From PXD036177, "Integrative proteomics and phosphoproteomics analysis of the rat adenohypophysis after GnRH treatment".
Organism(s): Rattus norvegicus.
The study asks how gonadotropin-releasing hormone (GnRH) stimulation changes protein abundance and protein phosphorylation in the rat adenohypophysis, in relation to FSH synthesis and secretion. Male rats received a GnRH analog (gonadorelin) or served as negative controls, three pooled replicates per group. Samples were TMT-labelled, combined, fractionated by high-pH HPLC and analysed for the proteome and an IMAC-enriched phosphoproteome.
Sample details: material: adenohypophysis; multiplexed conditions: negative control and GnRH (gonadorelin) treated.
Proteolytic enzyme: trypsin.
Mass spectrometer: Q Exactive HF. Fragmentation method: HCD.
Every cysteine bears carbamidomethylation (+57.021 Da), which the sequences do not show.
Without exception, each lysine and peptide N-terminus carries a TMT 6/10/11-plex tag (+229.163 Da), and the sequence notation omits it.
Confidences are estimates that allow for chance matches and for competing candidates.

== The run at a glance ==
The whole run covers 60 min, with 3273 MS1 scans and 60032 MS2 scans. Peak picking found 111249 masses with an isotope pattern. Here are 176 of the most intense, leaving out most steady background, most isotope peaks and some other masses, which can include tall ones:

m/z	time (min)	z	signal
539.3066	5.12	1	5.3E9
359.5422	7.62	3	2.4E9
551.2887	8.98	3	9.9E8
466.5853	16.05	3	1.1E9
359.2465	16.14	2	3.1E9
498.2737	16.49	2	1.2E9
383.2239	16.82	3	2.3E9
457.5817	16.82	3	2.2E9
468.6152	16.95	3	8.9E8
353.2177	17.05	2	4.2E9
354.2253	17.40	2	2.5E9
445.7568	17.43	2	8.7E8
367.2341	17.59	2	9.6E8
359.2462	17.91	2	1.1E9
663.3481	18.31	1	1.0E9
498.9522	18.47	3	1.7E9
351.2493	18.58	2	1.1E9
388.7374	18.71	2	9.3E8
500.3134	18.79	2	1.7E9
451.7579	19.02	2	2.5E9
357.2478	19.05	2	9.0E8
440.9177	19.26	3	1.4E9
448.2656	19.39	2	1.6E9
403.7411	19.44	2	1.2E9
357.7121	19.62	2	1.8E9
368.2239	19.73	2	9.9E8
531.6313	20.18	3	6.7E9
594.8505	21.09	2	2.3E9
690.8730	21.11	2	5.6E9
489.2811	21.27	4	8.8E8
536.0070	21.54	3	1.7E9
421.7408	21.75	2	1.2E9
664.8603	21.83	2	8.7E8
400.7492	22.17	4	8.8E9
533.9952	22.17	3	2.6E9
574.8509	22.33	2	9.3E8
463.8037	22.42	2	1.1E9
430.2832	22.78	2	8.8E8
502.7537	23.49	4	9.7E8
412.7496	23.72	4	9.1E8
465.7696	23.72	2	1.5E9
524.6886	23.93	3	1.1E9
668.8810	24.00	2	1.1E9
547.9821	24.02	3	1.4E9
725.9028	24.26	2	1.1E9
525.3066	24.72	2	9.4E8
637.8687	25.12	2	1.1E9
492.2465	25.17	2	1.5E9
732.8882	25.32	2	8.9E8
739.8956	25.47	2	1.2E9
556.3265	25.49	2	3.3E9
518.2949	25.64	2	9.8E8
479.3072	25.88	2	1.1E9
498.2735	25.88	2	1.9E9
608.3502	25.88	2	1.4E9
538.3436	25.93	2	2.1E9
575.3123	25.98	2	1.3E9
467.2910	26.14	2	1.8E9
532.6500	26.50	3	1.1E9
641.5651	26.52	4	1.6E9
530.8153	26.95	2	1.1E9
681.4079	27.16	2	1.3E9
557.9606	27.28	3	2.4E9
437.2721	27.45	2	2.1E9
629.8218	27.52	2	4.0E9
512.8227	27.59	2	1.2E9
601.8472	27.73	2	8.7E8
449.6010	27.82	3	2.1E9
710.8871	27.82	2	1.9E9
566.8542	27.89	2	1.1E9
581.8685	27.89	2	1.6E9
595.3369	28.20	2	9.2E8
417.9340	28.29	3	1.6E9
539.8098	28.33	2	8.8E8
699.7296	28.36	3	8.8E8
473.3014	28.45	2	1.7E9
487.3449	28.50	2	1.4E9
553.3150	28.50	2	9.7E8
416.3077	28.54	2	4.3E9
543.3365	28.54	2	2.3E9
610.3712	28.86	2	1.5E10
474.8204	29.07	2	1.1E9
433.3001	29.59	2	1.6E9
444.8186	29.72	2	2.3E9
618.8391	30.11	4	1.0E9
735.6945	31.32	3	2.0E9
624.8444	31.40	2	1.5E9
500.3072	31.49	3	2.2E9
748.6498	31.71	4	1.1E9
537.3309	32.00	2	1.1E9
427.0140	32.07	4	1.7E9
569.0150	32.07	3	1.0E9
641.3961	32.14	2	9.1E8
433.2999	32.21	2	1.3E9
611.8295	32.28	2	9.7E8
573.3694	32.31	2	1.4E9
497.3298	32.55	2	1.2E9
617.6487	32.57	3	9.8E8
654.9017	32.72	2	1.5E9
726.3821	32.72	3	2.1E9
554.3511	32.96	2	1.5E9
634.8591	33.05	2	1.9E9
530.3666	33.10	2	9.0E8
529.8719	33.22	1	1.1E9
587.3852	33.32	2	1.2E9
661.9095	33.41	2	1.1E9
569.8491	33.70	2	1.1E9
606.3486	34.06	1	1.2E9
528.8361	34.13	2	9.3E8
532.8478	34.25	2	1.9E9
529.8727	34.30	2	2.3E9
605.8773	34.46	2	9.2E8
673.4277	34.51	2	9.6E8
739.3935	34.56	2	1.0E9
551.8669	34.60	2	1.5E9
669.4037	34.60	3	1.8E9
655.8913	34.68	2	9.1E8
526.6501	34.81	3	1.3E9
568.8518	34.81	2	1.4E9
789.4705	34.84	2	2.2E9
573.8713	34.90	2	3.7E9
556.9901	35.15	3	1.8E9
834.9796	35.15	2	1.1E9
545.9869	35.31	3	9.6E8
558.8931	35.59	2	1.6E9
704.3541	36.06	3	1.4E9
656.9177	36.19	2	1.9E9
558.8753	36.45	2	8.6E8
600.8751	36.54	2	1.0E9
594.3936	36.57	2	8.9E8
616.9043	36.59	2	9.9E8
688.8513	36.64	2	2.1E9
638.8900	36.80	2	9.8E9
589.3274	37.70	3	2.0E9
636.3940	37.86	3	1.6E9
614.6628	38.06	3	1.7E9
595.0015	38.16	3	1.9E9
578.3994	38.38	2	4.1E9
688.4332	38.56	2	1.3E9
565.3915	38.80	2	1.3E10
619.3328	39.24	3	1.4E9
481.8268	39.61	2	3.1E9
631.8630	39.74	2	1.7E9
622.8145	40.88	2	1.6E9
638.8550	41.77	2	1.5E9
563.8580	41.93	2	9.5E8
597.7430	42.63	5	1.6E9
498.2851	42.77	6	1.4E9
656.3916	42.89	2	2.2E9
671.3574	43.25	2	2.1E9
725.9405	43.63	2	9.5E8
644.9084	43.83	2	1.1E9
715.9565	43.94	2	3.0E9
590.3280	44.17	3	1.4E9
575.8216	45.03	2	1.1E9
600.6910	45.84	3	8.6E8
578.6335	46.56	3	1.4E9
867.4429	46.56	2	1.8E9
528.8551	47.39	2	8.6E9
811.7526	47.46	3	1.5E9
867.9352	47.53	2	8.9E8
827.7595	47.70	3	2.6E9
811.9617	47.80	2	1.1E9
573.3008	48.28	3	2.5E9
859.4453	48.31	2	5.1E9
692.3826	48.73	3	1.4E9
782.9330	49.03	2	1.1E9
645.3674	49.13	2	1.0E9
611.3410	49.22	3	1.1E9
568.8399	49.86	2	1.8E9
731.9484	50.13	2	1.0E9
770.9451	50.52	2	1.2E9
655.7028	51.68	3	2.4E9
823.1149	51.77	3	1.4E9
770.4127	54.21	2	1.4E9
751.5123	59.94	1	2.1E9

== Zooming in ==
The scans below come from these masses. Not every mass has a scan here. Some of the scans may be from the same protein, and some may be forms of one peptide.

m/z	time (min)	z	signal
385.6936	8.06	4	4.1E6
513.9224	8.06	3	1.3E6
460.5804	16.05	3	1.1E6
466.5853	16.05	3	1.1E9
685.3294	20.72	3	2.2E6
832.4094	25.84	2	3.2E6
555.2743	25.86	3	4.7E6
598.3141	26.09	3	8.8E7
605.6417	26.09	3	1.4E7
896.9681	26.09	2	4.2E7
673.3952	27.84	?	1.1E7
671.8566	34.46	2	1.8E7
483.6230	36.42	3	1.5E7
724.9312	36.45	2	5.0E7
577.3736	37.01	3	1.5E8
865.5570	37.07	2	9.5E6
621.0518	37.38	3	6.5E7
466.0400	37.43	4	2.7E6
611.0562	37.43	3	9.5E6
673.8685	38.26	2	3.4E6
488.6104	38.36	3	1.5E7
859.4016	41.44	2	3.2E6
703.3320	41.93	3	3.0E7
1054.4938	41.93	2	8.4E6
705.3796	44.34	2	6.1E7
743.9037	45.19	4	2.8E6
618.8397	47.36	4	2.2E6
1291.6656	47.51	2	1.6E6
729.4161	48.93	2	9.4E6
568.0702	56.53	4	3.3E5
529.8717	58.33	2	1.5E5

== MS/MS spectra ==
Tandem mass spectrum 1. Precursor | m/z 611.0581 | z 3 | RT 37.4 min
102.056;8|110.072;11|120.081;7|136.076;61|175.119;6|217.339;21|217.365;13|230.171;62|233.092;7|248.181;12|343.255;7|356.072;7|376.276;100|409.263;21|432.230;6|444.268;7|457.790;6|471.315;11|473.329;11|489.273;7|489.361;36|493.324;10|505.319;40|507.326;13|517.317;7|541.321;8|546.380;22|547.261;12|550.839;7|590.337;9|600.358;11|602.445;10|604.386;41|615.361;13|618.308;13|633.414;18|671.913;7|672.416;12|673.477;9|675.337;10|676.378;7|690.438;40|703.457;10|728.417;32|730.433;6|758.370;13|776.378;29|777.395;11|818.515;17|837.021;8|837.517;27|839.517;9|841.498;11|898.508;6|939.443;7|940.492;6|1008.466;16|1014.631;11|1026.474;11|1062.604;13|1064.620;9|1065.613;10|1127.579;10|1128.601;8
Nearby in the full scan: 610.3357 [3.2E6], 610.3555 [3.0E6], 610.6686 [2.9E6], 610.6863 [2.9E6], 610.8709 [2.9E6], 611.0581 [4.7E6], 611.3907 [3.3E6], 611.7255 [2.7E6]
Ions assigned:
- 376.276: y1+
- 489.361: y2+
- 602.445: y3+
- 818.515: y5+
- 409.263: b3++
- 457.790: b4++
- 507.326: b5++
- 550.839: b6++
- 615.361: b7++
- 102.056: E immonium
- 230.171: whole tag
Sequences that fit: {"TKEPVSELLK": 0.99}
Source protein: Cathepsin D (Ctsd, P24268)

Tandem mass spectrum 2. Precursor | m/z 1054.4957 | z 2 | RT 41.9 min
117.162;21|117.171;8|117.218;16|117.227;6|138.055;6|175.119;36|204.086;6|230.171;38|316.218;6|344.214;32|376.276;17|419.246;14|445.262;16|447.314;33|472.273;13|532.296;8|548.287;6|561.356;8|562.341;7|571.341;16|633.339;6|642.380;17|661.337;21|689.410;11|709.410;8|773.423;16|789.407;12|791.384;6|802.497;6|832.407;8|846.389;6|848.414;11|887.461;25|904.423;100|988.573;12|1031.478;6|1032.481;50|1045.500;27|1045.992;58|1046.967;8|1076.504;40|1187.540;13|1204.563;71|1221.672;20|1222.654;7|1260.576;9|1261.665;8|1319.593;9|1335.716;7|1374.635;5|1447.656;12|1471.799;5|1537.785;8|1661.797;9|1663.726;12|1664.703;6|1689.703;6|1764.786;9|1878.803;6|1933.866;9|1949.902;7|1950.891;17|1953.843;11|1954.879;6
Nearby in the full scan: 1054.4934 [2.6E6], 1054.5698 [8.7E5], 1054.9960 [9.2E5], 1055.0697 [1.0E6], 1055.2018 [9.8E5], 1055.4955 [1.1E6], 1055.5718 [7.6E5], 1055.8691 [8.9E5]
Ions assigned:
- 175.119: y1+
- 419.246: y3+
- 548.287: y4+
- 791.384: y6+
- 848.414: y7+
- 1076.504: y9+
- 1204.563: y10+
- 1319.593: y11+
- 1447.656: y12+
- 1663.726: y14+
- 1764.786: y15+
- 344.214: b1+
- 445.262: b2+
- 532.296: b3+
- 661.337: b4+
- 904.423: b6+
- 1032.481: b7+
- 1260.576: b9+
- 1933.866: b15+
- 1187.540: y10-NH3+
- 316.218: a1+
- 633.339: a4+
- 230.171: whole tag
Sequences that fit: {"NTSEQDQPMGGWEMIR": 0.99}
Source protein: Lamin-B1 (Lmnb1, P70615)

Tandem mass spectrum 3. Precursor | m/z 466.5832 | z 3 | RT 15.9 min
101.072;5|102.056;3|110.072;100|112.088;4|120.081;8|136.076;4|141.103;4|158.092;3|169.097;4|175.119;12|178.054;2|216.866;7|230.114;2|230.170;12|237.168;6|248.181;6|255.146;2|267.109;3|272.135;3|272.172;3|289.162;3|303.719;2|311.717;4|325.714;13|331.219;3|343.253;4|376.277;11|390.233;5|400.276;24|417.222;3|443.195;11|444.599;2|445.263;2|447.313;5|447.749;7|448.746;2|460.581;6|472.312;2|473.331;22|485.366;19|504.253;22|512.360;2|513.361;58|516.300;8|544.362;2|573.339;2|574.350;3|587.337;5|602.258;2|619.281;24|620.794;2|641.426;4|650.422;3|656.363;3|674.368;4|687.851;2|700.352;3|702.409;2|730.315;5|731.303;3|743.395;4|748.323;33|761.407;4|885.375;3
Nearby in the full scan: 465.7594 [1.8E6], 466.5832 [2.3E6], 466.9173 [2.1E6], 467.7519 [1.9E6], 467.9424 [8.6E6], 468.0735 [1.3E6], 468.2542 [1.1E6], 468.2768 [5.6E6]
Ions assigned:
- 175.119: y1+
- 289.162: y2+
- 417.222: y3+
- 504.253: y4+
- 619.281: y5+
- 748.323: y6+
- 885.375: y7+
- 443.195: y7++
- 343.253: b1+
- 400.276: b2+
- 513.361: b3+
- 650.422: b4+
- 325.714: b4++
- 390.233: b5++
- 447.749: b6++
- 158.092: y1-NH3+
- 272.135: y2-NH3+
- 602.258: y5-NH3+
- 730.315: y6-H2O+
- 731.303: y6-NH3+
- 485.366: a3+
- 460.581: parent-H2O+++
- 267.109: int HE
- 101.072: Q immonium
- 102.056: E immonium
- 110.072: H immonium
- 112.088: R-NH3 immonium
- 230.170: whole tag
Sequences that fit: {"LGIHEDSQNR": 0.99}
Source protein: Heat shock protein HSP 90-alpha (Hsp90aa1, P82995)

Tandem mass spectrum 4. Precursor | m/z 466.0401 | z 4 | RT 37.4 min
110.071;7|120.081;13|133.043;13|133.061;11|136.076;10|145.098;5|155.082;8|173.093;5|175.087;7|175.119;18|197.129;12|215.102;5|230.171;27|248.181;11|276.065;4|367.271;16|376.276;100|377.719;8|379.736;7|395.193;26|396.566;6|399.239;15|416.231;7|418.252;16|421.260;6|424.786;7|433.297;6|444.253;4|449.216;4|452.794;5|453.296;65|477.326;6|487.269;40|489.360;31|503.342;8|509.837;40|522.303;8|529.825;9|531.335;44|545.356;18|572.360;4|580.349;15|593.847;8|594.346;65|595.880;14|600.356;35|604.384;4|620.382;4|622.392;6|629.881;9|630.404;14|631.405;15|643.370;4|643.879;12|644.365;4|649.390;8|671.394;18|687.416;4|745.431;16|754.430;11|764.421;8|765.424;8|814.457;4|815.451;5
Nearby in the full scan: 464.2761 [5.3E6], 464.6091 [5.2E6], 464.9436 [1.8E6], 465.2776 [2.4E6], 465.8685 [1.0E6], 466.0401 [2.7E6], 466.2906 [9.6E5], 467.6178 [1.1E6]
Ions assigned:
- 376.276: y1+
- 367.271: y2++
- 424.786: y3++
- 453.296: y4++
- 509.837: y5++
- 545.356: y6++
- 595.880: y7++
- 631.405: y8++
- 416.231: b2+
- 487.269: b3+
- 600.356: b4+
- 671.394: b5+
- 622.392: y8-H2O++
- 754.430: b6-H2O+
- 572.360: a4+
- 145.098: int AT-CO
- 155.082: int AT-H2O
- 173.093: int AT
- 230.171: whole tag
Sequences that fit: {"DAALATALGDKK": 0.99}
Source protein: Lamin-B1 (Lmnb1, P70615)

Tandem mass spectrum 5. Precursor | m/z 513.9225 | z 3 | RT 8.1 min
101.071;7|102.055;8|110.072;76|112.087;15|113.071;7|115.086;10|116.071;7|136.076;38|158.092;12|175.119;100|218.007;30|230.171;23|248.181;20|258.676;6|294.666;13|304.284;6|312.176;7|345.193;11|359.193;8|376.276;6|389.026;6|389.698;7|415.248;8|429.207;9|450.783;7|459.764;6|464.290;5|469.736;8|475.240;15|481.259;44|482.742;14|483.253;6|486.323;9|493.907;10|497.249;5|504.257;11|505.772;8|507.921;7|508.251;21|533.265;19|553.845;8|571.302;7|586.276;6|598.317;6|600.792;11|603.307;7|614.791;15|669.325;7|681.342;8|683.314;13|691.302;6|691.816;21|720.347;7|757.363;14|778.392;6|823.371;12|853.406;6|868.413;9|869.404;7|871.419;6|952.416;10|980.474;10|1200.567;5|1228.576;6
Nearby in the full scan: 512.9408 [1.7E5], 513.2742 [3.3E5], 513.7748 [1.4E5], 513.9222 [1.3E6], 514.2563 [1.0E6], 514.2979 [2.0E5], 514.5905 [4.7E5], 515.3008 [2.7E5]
Ions assigned:
- 175.119: y1+
- 312.176: y2+
- 475.240: y3+
- 603.307: y4+
- 823.371: y6+
- 952.416: y7+
- 294.666: b3++
- 359.193: b4++
- 533.265: b7++
- 1228.576: b8+
- 614.791: b8++
- 683.314: b9++
- 158.092: y1-NH3+
- 586.276: y4-NH3+
- 571.302: b3-NH3+
- 757.363: b5-NH3+
- 507.921: parent-H2O+++
- 508.251: parent-NH3+++
- 101.071: Q immonium
- 102.055: E immonium
- 110.072: H immonium
- 112.087: R-NH3 immonium
- 136.076: Y immonium
- 230.171: whole tag
Sequences that fit: {"SRDEGYQYHR": 0.98}
Source protein: ubiquitinyl hydrolase 1 (Otud4, A0ABK0LA32)

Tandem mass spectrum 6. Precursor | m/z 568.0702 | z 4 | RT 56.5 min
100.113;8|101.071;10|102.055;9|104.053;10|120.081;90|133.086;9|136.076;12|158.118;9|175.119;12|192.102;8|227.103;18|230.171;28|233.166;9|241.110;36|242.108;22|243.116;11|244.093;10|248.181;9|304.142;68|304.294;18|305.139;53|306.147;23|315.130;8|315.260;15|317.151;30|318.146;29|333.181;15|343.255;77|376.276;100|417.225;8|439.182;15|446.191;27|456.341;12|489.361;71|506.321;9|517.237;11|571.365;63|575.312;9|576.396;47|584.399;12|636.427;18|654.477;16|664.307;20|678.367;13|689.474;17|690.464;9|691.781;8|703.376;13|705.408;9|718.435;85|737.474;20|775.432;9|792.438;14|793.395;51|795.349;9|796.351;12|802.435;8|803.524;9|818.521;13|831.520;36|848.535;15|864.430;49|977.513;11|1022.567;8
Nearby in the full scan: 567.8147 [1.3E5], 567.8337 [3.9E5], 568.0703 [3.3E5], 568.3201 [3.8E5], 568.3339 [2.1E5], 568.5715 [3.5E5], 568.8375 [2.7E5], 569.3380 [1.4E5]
Ions assigned:
- 376.276: y1+
- 489.361: y2+
- 636.427: y3+
- 737.474: y4+
- 343.255: b1+
- 506.321: b2+
- 678.367: b4+
- 793.395: b5+
- 864.430: b6+
- 977.513: b7+
- 315.260: a1+
- 315.130: int ENA
- 101.071: Q immonium
- 102.055: E immonium
- 120.081: F immonium
- 136.076: Y immonium
- 230.171: whole tag
Sequences that fit: {"LYGDDALENALQTFIK": 0.99}
Source protein: Exportin 7 (Xpo7, F1LQM9)

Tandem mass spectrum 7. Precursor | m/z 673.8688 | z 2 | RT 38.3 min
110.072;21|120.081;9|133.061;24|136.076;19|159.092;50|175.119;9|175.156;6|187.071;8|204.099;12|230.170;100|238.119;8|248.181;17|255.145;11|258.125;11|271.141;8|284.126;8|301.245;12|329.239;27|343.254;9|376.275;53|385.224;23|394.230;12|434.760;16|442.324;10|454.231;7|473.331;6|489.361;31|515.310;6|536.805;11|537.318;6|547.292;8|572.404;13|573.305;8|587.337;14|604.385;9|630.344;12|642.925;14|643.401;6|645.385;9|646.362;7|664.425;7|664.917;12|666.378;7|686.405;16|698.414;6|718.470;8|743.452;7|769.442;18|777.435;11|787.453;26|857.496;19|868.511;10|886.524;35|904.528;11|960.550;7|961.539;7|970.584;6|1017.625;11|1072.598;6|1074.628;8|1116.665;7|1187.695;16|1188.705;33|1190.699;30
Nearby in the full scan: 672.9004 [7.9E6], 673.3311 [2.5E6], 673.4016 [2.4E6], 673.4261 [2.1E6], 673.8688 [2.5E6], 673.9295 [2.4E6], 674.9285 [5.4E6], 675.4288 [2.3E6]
Ions assigned:
- 133.061: y1+
- 204.099: y2+
- 587.337: b4+
- 686.405: b5+
- 787.453: b6+
- 886.524: b7+
- 1072.598: b8+
- 187.071: y2-NH3+
- 769.442: b6-H2O+
- 868.511: b7-H2O+
- 159.092: W immonium
- 230.170: whole tag
Sequences that fit: {"AGQTVTVWAAN": 0.99}
Source protein: Lamin-B1 (Lmnb1, P70615)

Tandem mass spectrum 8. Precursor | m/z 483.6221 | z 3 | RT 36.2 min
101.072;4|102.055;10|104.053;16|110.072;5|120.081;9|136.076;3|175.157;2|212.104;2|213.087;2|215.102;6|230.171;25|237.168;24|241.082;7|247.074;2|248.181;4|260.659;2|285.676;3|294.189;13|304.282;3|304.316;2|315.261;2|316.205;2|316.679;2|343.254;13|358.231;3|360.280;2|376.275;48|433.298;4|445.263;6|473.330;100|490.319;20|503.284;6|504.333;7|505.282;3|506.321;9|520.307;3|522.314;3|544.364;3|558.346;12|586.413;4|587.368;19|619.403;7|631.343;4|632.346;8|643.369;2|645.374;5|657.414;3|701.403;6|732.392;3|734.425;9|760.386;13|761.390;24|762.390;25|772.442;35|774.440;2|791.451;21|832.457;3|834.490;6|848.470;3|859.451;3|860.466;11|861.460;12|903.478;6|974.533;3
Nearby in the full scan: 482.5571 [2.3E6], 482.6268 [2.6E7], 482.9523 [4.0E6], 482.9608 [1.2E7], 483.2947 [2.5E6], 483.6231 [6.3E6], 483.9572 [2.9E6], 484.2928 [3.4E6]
Ions assigned:
- 376.275: y1+
- 490.319: y2+
- 587.368: y3+
- 294.189: y3++
- 343.254: b1+
- 506.321: b2+
- 619.403: b3+
- 734.425: b4+
- 791.451: b5+
- 285.676: y3-NH3++
- 315.261: a1+
- 136.076: Y immonium
- 230.171: whole tag
Sequences that fit: {"IYLDGAPNK": 0.95}
Source protein: Ubiquitin carboxyl-terminal hydrolase 47 (Usp47, A0A8I6A571)

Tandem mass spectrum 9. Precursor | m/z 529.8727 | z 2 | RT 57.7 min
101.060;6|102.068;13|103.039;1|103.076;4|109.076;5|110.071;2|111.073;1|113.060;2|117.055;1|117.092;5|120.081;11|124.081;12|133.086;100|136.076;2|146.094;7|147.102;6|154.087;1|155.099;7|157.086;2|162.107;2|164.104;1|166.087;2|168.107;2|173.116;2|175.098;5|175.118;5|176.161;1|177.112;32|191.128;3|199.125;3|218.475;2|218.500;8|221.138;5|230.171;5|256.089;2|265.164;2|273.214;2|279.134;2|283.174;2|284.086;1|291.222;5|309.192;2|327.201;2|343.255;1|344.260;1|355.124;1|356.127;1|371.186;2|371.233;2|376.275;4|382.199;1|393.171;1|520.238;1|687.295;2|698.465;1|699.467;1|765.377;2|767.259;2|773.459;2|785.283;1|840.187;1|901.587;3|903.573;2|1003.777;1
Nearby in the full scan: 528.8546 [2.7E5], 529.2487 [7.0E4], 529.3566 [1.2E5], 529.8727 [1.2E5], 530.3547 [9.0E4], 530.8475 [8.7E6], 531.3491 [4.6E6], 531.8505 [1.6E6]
Ions assigned: no assignments
Sequences that fit: none found

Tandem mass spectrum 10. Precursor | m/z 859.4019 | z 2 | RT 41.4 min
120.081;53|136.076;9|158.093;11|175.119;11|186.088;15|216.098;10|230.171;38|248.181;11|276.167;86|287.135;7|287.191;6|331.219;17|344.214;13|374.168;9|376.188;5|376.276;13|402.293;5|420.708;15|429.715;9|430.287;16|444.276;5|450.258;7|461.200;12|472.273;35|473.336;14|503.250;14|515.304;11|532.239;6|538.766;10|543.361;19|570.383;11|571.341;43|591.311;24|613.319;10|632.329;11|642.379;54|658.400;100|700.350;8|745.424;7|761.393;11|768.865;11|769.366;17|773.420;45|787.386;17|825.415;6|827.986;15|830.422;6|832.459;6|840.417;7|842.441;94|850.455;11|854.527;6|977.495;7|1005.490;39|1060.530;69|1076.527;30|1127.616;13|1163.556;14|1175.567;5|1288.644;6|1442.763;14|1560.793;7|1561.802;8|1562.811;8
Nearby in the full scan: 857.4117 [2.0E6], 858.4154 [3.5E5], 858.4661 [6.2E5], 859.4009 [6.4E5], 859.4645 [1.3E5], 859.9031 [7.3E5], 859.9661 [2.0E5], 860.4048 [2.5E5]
Ions assigned:
- 287.191: b1+
- 450.258: b2+
- 613.319: b3+
- 700.350: b4+
- 787.386: b5+
- 1005.490: b7+
- 1076.527: b8+
- 1163.556: b9+
- 769.366: b5-H2O+
- 840.417: b6-H2O+
- 977.495: a7+
- 120.081: F immonium
- 136.076: Y immonium
- 230.171: whole tag
Sequences that fit: {"GYYSSAFASSTNAY": 0.99}
Source protein: Ubiquitin carboxyl-terminal hydrolase 47 (Usp47, A0A8I6A571)

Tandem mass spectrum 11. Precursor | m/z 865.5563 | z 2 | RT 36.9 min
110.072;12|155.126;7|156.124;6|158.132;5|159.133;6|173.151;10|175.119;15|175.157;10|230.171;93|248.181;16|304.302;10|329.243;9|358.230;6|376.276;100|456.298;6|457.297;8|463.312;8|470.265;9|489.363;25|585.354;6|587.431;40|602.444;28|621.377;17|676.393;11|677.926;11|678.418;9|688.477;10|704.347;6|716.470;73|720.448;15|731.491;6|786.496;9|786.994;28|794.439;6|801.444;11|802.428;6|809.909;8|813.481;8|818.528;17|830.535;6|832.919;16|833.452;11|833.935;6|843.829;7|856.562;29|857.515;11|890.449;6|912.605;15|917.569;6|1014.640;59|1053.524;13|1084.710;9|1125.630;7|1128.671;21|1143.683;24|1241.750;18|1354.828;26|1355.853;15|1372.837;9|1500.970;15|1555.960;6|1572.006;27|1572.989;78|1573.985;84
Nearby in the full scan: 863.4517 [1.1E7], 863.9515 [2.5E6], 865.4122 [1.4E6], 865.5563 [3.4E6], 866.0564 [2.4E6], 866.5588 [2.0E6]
Against scan 1, this peptide measures about 101.05 Da lighter. Recurring here: scan 1's y1+, y2+, y3+ and y5+.
Ions assigned:
- 376.276: y1+
- 489.363: y2+
- 602.444: y3+
- 731.491: y4+
- 818.528: y5+
- 917.569: y6+
- 1014.640: y7+
- 1143.683: y8+
- 587.431: b1+
- 716.470: b2+
- 912.605: b4+
- 1128.671: b6+
- 1241.750: b7+
- 621.377: b7++
- 1354.828: b8+
- 677.926: b8++
- 688.477: a2+
- 856.562: parent-H2O++
- 230.171: whole tag
Sequences that fit: {"KEPVSELLK": 0.99}
Source protein: Cathepsin D (Ctsd, P24268)

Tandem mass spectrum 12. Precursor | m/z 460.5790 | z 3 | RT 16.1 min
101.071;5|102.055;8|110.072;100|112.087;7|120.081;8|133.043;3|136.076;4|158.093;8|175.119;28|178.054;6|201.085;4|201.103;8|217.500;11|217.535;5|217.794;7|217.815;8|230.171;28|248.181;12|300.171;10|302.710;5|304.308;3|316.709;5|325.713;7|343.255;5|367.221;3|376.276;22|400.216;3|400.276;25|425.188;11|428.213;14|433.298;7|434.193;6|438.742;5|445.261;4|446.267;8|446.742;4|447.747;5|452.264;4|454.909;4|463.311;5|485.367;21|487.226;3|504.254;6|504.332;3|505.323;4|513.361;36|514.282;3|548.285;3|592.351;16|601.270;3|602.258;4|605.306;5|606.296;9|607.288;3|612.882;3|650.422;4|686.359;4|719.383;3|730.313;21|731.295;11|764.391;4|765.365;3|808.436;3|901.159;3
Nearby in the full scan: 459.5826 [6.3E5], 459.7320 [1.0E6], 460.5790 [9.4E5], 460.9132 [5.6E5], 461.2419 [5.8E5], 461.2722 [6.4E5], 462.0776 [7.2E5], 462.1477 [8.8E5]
Ions assigned:
- 175.119: y1+
- 504.254: y4+
- 601.270: y5+
- 730.313: y6+
- 434.193: y7++
- 343.255: b1+
- 400.276: b2+
- 513.361: b3+
- 650.422: b4+
- 325.713: b4++
- 438.742: b6++
- 158.093: y1-NH3+
- 487.226: y4-NH3+
- 425.188: y7-H2O++
- 316.709: b4-H2O++
- 485.367: a3+
- 454.909: parent-NH3+++
- 101.071: Q immonium
- 102.055: E immonium
- 110.072: H immonium
- 112.087: R-NH3 immonium
- 230.171: whole tag
Sequences that fit: {"LGIHED(-h2o)SQNR": 0.45, "LGIHE(-h2o)DSQNR": 0.45}
These differ only in where the modification sits.
Source protein: Heat shock protein HSP 90-alpha (Hsp90aa1, P82995)

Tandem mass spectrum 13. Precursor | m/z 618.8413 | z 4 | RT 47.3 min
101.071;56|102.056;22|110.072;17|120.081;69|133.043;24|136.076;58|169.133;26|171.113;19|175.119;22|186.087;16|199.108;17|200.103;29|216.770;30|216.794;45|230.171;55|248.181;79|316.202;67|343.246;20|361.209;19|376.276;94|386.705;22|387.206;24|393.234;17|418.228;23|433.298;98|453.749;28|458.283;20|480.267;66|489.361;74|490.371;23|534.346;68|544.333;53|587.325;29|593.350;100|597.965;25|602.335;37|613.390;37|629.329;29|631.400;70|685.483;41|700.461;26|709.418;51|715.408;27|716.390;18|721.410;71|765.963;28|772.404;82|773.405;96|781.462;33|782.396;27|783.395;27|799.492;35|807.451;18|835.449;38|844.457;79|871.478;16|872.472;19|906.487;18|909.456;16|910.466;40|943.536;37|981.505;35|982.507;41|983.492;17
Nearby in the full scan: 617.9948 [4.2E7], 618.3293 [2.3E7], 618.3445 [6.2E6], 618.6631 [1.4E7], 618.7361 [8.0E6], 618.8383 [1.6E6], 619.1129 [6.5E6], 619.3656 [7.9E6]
Ions assigned:
- 376.276: y1+
- 489.361: y2+
- 685.483: y4+
- 343.246: y4++
- 629.329: b8++
- 983.492: b15-H2O++
- 102.056: E immonium
- 110.072: H immonium
- 133.043: C(cam) immonium
- 136.076: Y immonium
- 230.171: whole tag
Sequences that fit: {"AIELWYHDPACTTPVLK": 0.90}
Source protein: Exportin 7 (Xpo7, F1LQM9)

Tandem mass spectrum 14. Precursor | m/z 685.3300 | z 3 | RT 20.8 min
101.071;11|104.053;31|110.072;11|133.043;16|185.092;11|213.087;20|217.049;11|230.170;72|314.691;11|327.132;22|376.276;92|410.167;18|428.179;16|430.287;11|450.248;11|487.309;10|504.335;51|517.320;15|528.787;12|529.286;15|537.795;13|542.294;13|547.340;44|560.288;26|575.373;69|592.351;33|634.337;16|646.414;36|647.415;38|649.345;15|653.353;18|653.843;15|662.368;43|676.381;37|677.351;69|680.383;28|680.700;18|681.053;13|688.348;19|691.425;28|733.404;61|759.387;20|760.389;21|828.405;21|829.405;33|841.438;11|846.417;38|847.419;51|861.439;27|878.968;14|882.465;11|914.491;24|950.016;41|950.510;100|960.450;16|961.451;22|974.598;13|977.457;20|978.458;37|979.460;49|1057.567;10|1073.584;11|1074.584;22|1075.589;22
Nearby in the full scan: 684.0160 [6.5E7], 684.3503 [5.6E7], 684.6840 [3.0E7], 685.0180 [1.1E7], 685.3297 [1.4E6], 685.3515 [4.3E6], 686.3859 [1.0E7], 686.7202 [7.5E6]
Ions assigned:
- 376.276: y1+
- 547.340: y3+
- 662.368: y4+
- 733.404: y5+
- 430.287: b2+
- 517.320: b3+
- 677.351: b4+
- 861.439: b6+
- 101.071: Q immonium
- 133.043: C(cam) immonium
- 230.170: whole tag
Sequences that fit: {"SISCPSCN(deam)GQADGNK": 0.95}
Source protein: Teneurin transmembrane protein 3 (Tenm3, A0ABK0M886)

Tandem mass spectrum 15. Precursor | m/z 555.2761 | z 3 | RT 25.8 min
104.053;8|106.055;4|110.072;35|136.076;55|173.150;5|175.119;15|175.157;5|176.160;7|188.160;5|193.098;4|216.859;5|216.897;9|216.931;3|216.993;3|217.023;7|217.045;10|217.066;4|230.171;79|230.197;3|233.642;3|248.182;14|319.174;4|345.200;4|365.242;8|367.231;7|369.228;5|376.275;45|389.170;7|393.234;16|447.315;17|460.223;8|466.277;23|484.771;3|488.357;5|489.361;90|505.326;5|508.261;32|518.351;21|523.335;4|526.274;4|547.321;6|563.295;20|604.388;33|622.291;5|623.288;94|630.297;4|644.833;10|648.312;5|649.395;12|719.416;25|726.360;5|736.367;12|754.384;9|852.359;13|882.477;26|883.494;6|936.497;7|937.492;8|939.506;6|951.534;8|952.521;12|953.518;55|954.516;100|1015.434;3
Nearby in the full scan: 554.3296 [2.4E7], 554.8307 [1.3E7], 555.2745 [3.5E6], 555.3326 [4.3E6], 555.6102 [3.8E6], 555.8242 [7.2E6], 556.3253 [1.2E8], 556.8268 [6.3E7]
Ions assigned:
- 376.275: y1+
- 447.315: y2+
- 518.351: y3+
- 649.395: y4+
- 345.200: b1+
- 460.223: b2+
- 648.312: b4+
- 852.359: b6+
- 1015.434: b7+
- 952.521: y7-CH4SO+
- 630.297: b4-H2O+
- 104.053: M immonium
- 136.076: Y immonium
- 230.171: whole tag
Sequences that fit: {"DN(deam)STM(ox)GYMAAK": 0.99}
Source protein: Heat shock protein HSP 90-alpha (Hsp90aa1, P82995)

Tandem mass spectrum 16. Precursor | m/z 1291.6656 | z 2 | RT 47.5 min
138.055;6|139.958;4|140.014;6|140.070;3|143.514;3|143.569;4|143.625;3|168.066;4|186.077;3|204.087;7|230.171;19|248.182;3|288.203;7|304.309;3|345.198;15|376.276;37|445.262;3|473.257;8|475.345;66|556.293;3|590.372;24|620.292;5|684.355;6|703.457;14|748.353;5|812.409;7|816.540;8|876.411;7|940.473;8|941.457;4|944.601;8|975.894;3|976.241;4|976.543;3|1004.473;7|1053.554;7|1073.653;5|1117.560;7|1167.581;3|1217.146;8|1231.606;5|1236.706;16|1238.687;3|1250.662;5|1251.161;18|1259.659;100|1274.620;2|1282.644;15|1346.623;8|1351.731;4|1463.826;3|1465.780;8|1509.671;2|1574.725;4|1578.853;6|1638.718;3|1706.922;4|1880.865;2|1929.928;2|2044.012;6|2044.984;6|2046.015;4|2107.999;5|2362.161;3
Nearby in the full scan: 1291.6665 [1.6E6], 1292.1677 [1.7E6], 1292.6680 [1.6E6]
Ions assigned:
- 376.276: y1+
- 475.345: y2+
- 590.372: y3+
- 703.457: y4+
- 816.540: y5+
- 944.601: y6+
- 1073.653: y7+
- 1236.706: y8+
- 1351.731: y9+
- 1465.780: y10+
- 1578.853: y11+
- 1706.922: y12+
- 345.198: b1+
- 473.257: b2+
- 620.292: b3+
- 748.353: b4+
- 876.411: b5+
- 1004.473: b6+
- 1117.560: b7+
- 1231.606: b8+
- 1346.623: b9+
- 1638.718: b11+
- 2107.999: b15+
- 556.293: b3-CH4SO+
- 684.355: b4-CH4SO+
- 812.409: b5-CH4SO+
- 940.473: b6-CH4SO+
- 1053.554: b7-CH4SO+
- 1574.725: b11-CH4SO+
- 445.262: a2+
- 1259.659: parent-CH4SO++
- 230.171: whole tag
Sequences that fit: {"DQM(ox)QQQLNDYEQLLDVK": 0.99}
Source protein: Lamin-B1 (Lmnb1, P70615)

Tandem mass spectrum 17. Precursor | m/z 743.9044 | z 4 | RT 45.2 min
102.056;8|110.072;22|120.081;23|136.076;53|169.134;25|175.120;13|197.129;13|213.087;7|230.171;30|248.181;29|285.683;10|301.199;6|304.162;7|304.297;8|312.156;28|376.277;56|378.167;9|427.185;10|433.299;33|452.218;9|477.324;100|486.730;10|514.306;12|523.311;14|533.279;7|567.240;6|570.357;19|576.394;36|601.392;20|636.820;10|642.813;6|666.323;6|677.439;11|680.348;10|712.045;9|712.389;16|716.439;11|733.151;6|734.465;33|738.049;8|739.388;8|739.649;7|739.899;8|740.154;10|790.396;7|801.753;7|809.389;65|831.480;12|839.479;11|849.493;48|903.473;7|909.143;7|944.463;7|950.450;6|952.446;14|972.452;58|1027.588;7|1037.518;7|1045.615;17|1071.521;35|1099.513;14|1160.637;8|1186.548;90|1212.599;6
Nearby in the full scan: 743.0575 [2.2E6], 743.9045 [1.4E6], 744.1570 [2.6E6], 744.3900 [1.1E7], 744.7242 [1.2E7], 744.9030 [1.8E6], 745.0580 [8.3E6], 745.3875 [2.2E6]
Ions assigned: no assignments
Sequences that fit: unknown
A peptide near this m/z would explain some peaks: TDSFEYVDPVDGTVTK, charge 3, m/z 744.39; its peaks: y1+ 376.277, y2+ 477.324, b3+ 533.279, y3+ 576.394, y4+ 677.439, b4+ 680.348, y5+ 734.465, b5+ 809.389, y6+ 849.493, b6+ 972.452, y8+ 1045.615, b7+ 1071.521, y9+ 1160.637, b8+ 1186.548

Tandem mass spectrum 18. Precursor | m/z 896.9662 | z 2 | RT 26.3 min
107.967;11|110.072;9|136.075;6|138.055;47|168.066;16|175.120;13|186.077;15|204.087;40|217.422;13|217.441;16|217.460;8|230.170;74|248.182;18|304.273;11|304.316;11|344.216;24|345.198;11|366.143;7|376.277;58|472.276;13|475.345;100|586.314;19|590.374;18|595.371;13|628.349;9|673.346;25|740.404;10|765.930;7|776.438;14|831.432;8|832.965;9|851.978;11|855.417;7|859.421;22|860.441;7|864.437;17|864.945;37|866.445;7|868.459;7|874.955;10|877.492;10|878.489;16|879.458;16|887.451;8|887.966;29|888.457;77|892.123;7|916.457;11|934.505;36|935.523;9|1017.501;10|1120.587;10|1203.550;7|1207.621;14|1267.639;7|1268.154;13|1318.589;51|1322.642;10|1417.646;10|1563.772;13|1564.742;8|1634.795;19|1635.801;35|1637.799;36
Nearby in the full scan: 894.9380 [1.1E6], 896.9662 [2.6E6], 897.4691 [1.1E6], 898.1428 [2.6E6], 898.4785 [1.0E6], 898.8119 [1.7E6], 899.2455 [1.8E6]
Ions assigned:
- 376.277: y1+
- 475.345: y2+
- 590.374: y3+
- 776.438: y5+
- 877.492: y6+
- 934.505: y7+
- 1120.587: y8+
- 1207.621: y9+
- 344.216: b1+
- 472.276: b2+
- 586.314: b3+
- 673.346: b4+
- 859.421: b5+
- 916.457: b6+
- 1017.501: b7+
- 1203.550: b9+
- 1318.589: b10+
- 1417.646: b11+
- 831.432: a5+
- 887.966: parent-H2O++
- 888.457: parent-NH3++
- 230.170: whole tag
Sequences that fit: {"NQNSWGTGEDVK": 0.99}
Source protein: Lamin-B1 (Lmnb1, P70615)

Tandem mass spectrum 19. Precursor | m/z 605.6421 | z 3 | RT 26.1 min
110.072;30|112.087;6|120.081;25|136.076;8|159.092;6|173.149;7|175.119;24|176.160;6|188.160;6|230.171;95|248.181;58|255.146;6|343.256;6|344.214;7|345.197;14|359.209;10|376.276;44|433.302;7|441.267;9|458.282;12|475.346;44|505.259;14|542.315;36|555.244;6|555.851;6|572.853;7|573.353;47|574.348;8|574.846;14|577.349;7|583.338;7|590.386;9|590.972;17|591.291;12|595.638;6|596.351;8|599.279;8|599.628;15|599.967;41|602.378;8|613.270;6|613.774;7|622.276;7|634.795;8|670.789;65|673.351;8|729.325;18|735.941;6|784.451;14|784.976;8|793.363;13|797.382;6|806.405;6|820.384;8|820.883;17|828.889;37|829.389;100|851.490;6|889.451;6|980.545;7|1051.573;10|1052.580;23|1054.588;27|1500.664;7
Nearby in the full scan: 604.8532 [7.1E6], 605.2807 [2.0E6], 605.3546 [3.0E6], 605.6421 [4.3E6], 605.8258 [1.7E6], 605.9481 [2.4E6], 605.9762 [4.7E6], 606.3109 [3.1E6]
Ions assigned:
- 376.276: y1+
- 475.346: y2+
- 344.214: b1+
- 673.351: b4+
- 573.353: y3-NH3+
- 599.628: parent-H2O+++
- 599.967: parent-NH3+++
- 159.092: W immonium
- 230.171: whole tag
Sequences that fit: {"NQNSWGTGEDVK and a sodium ion in place of a proton (+21.982 Da), position not fixed by the fragments": 0.40}
Source protein: Lamin-B1 (Lmnb1, P70615), if the peptide is right

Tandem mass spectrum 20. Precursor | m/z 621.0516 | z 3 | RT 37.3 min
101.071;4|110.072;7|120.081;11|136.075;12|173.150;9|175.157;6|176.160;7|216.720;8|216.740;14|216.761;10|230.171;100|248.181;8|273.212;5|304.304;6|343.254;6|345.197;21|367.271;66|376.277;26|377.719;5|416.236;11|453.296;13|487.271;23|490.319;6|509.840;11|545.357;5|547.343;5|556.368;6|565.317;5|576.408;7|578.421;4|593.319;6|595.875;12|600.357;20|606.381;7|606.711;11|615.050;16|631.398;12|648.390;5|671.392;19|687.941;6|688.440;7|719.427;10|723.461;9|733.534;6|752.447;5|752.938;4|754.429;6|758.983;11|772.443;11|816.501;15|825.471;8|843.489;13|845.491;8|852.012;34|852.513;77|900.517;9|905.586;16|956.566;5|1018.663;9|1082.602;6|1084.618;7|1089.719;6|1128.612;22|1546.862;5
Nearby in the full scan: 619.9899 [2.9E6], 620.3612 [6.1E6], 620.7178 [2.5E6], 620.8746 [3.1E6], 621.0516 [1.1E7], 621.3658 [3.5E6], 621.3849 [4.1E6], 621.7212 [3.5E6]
The same neutral mass as scan 4, at another charge and at about the same time. Shared peaks include scan 4's b5+, y1+, y2++, y4++, y5++, y6++, y7++ and y8++.
Ions assigned:
- 376.277: y1+
- 733.534: y2+
- 367.271: y2++
- 905.586: y4+
- 453.296: y4++
- 1018.663: y5+
- 509.840: y5++
- 1089.719: y6+
- 545.357: y6++
- 595.875: y7++
- 631.398: y8++
- 687.941: y9++
- 723.461: y10++
- 758.983: y11++
- 345.197: b1+
- 416.236: b2+
- 487.271: b3+
- 600.357: b4+
- 671.392: b5+
- 772.443: b6+
- 843.489: b7+
- 956.566: b8+
- 1128.612: b10+
- 754.429: b6-H2O+
- 825.471: b7-H2O+
- 615.050: parent-H2O+++
- 230.171: whole tag
- 688.440: y9++ isotope
Sequences that fit: {"DAALATALGDKK": 0.99}
Source protein: Lamin-B1 (Lmnb1, P70615)

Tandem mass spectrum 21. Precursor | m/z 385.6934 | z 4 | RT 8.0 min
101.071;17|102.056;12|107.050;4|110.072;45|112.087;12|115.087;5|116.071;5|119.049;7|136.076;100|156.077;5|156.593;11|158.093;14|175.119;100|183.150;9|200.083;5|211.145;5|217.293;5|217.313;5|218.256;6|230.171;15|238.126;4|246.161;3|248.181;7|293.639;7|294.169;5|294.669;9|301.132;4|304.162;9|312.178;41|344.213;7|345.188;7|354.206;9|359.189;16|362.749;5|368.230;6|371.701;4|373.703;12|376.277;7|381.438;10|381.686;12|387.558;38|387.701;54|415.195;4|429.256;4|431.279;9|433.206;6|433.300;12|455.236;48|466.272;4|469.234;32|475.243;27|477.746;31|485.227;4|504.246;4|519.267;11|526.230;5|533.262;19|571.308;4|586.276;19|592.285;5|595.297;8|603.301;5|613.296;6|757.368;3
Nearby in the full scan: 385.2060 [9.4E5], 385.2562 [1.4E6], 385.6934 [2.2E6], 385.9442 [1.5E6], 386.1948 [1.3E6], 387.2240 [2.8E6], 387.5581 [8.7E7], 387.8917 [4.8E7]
The same neutral mass as scan 5, at another charge and at about the same time. Shared peaks include scan 5's b3++, b4++, b7++, y1+, y2+, y3+ and y4+.
Ions assigned:
- 175.119: y1+
- 312.178: y2+
- 156.593: y2++
- 475.243: y3+
- 238.126: y3++
- 603.301: y4+
- 294.669: b3++
- 359.189: b4++
- 387.701: b5++
- 469.234: b6++
- 533.262: b7++
- 158.093: y1-NH3+
- 294.169: y2-H2O+
- 586.276: y4-NH3+
- 293.639: y4-NH3++
- 571.308: b3-NH3+
- 757.368: b5-NH3+
- 381.438: parent-NH3++++
- 301.132: int YH
- 101.071: Q immonium
- 102.056: E immonium
- 110.072: H immonium
- 112.087: R-NH3 immonium
- 136.076: Y immonium
- 230.171: whole tag
- 381.686: parent-NH3++++ isotope
Sequences that fit: {"SRDEGYQYHR": 0.99}
Source protein: ubiquitinyl hydrolase 1 (Otud4, A0ABK0LA32)

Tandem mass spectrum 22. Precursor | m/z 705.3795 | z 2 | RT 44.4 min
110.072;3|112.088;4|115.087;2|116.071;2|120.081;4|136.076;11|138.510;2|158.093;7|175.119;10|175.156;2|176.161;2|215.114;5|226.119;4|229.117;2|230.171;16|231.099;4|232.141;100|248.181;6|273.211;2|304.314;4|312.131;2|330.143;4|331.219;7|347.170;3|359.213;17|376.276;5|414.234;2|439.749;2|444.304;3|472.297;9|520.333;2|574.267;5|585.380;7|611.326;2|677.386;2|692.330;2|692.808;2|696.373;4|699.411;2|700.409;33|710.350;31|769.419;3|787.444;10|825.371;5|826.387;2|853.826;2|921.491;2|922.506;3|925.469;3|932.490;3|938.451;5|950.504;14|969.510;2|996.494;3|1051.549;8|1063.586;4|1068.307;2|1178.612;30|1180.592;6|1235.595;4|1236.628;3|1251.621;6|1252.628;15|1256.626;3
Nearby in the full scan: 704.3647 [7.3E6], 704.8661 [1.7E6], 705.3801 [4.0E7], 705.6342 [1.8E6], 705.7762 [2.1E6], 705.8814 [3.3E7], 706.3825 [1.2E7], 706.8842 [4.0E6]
Ions assigned:
- 175.119: y1+
- 232.141: y2+
- 347.170: y3+
- 710.350: y6+
- 825.371: y7+
- 938.451: y8+
- 1051.549: y9+
- 359.213: b1+
- 472.297: b2+
- 585.380: b3+
- 700.409: b4+
- 787.444: b5+
- 950.504: b6+
- 1063.586: b7+
- 1178.612: b8+
- 158.093: y1-NH3+
- 215.114: y2-NH3+
- 330.143: y3-NH3+
- 692.330: y6-H2O+
- 769.419: b5-H2O+
- 932.490: b6-H2O+
- 331.219: a1+
- 444.304: a2+
- 922.506: a6+
- 696.373: parent-H2O++
- 229.117: int LD
- 112.088: R-NH3 immonium
- 136.076: Y immonium
- 230.171: whole tag
Sequences that fit: {"ELLDSYIDGR": 0.99}
Source protein: Prothrombin (F2, P18292)

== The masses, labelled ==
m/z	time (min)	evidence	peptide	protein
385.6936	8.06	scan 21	SRDEGYQYHR	Otud4
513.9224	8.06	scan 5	SRDEGYQYHR	Otud4
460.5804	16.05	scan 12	LGIHED(-h2o)SQNR (site uncertain)	Hsp90aa1
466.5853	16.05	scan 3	LGIHEDSQNR	Hsp90aa1
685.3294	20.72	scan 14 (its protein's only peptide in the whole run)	SISCPSCN(deam)GQADGNK	Tenm3 (rests on one peptide)
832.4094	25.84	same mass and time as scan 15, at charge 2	DN(deam)STM(ox)GYMAAK	Hsp90aa1
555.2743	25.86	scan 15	DN(deam)STM(ox)GYMAAK	Hsp90aa1
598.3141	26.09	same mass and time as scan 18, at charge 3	NQNSWGTGEDVK	Lmnb1
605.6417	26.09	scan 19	NQNSWGTGEDVK with a sodium ion in place of a proton (+21.982 Da); the site is not settled (only a guess)	Lmnb1, if the peptide is right
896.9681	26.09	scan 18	NQNSWGTGEDVK	Lmnb1
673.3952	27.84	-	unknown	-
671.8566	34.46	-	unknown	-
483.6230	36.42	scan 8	IYLDGAPNK	Usp47
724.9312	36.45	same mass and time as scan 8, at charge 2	IYLDGAPNK	Usp47
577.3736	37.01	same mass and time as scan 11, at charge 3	KEPVSELLK	Ctsd
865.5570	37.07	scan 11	KEPVSELLK	Ctsd
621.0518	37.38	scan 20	DAALATALGDKK	Lmnb1
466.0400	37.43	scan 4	DAALATALGDKK	Lmnb1
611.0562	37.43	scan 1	TKEPVSELLK	Ctsd
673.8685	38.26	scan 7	AGQTVTVWAAN	Lmnb1
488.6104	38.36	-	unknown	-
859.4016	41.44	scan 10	GYYSSAFASSTNAY	Usp47
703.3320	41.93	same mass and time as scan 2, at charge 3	NTSEQDQPMGGWEMIR	Lmnb1
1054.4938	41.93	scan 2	NTSEQDQPMGGWEMIR	Lmnb1
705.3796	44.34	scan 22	ELLDSYIDGR	F2
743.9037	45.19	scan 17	unknown	-
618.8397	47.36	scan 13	AIELWYHDPACTTPVLK	Xpo7
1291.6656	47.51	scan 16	DQM(ox)QQQLNDYEQLLDVK	Lmnb1
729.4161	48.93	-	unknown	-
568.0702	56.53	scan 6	LYGDDALENALQTFIK	Xpo7
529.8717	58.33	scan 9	unknown	-

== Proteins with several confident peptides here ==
- Scans 1 and 11: 2 peptides of Cathepsin D (Ctsd, P24268). These scans cover residues 63-72 of its 407 residues.
- Scans 2, 4, 7, 16, 18 and 20: 5 peptides of Lamin-B1 (Lmnb1, P70615). These scans cover residues 146-157, 351-367, 458-473, 492-502 and 517-528 of its 587 residues. Scan 19 may belong here too.
- Scans 3, 12 and 15: 2 peptides of Heat shock protein HSP 90-alpha (Hsp90aa1, P82995). These scans cover residues 448-457 and 622-632 of its 733 residues.
- Scans 6 and 13: 2 peptides of Exportin 7 (Xpo7, F1LQM9). These scans cover residues 758-774 and 856-871 of its 1088 residues.
- Scans 8 and 10: 2 peptides of Ubiquitin carboxyl-terminal hydrolase 47 (Usp47, A0A8I6A571). These scans cover residues 564-577 and 1382-1390 of its 1395 residues.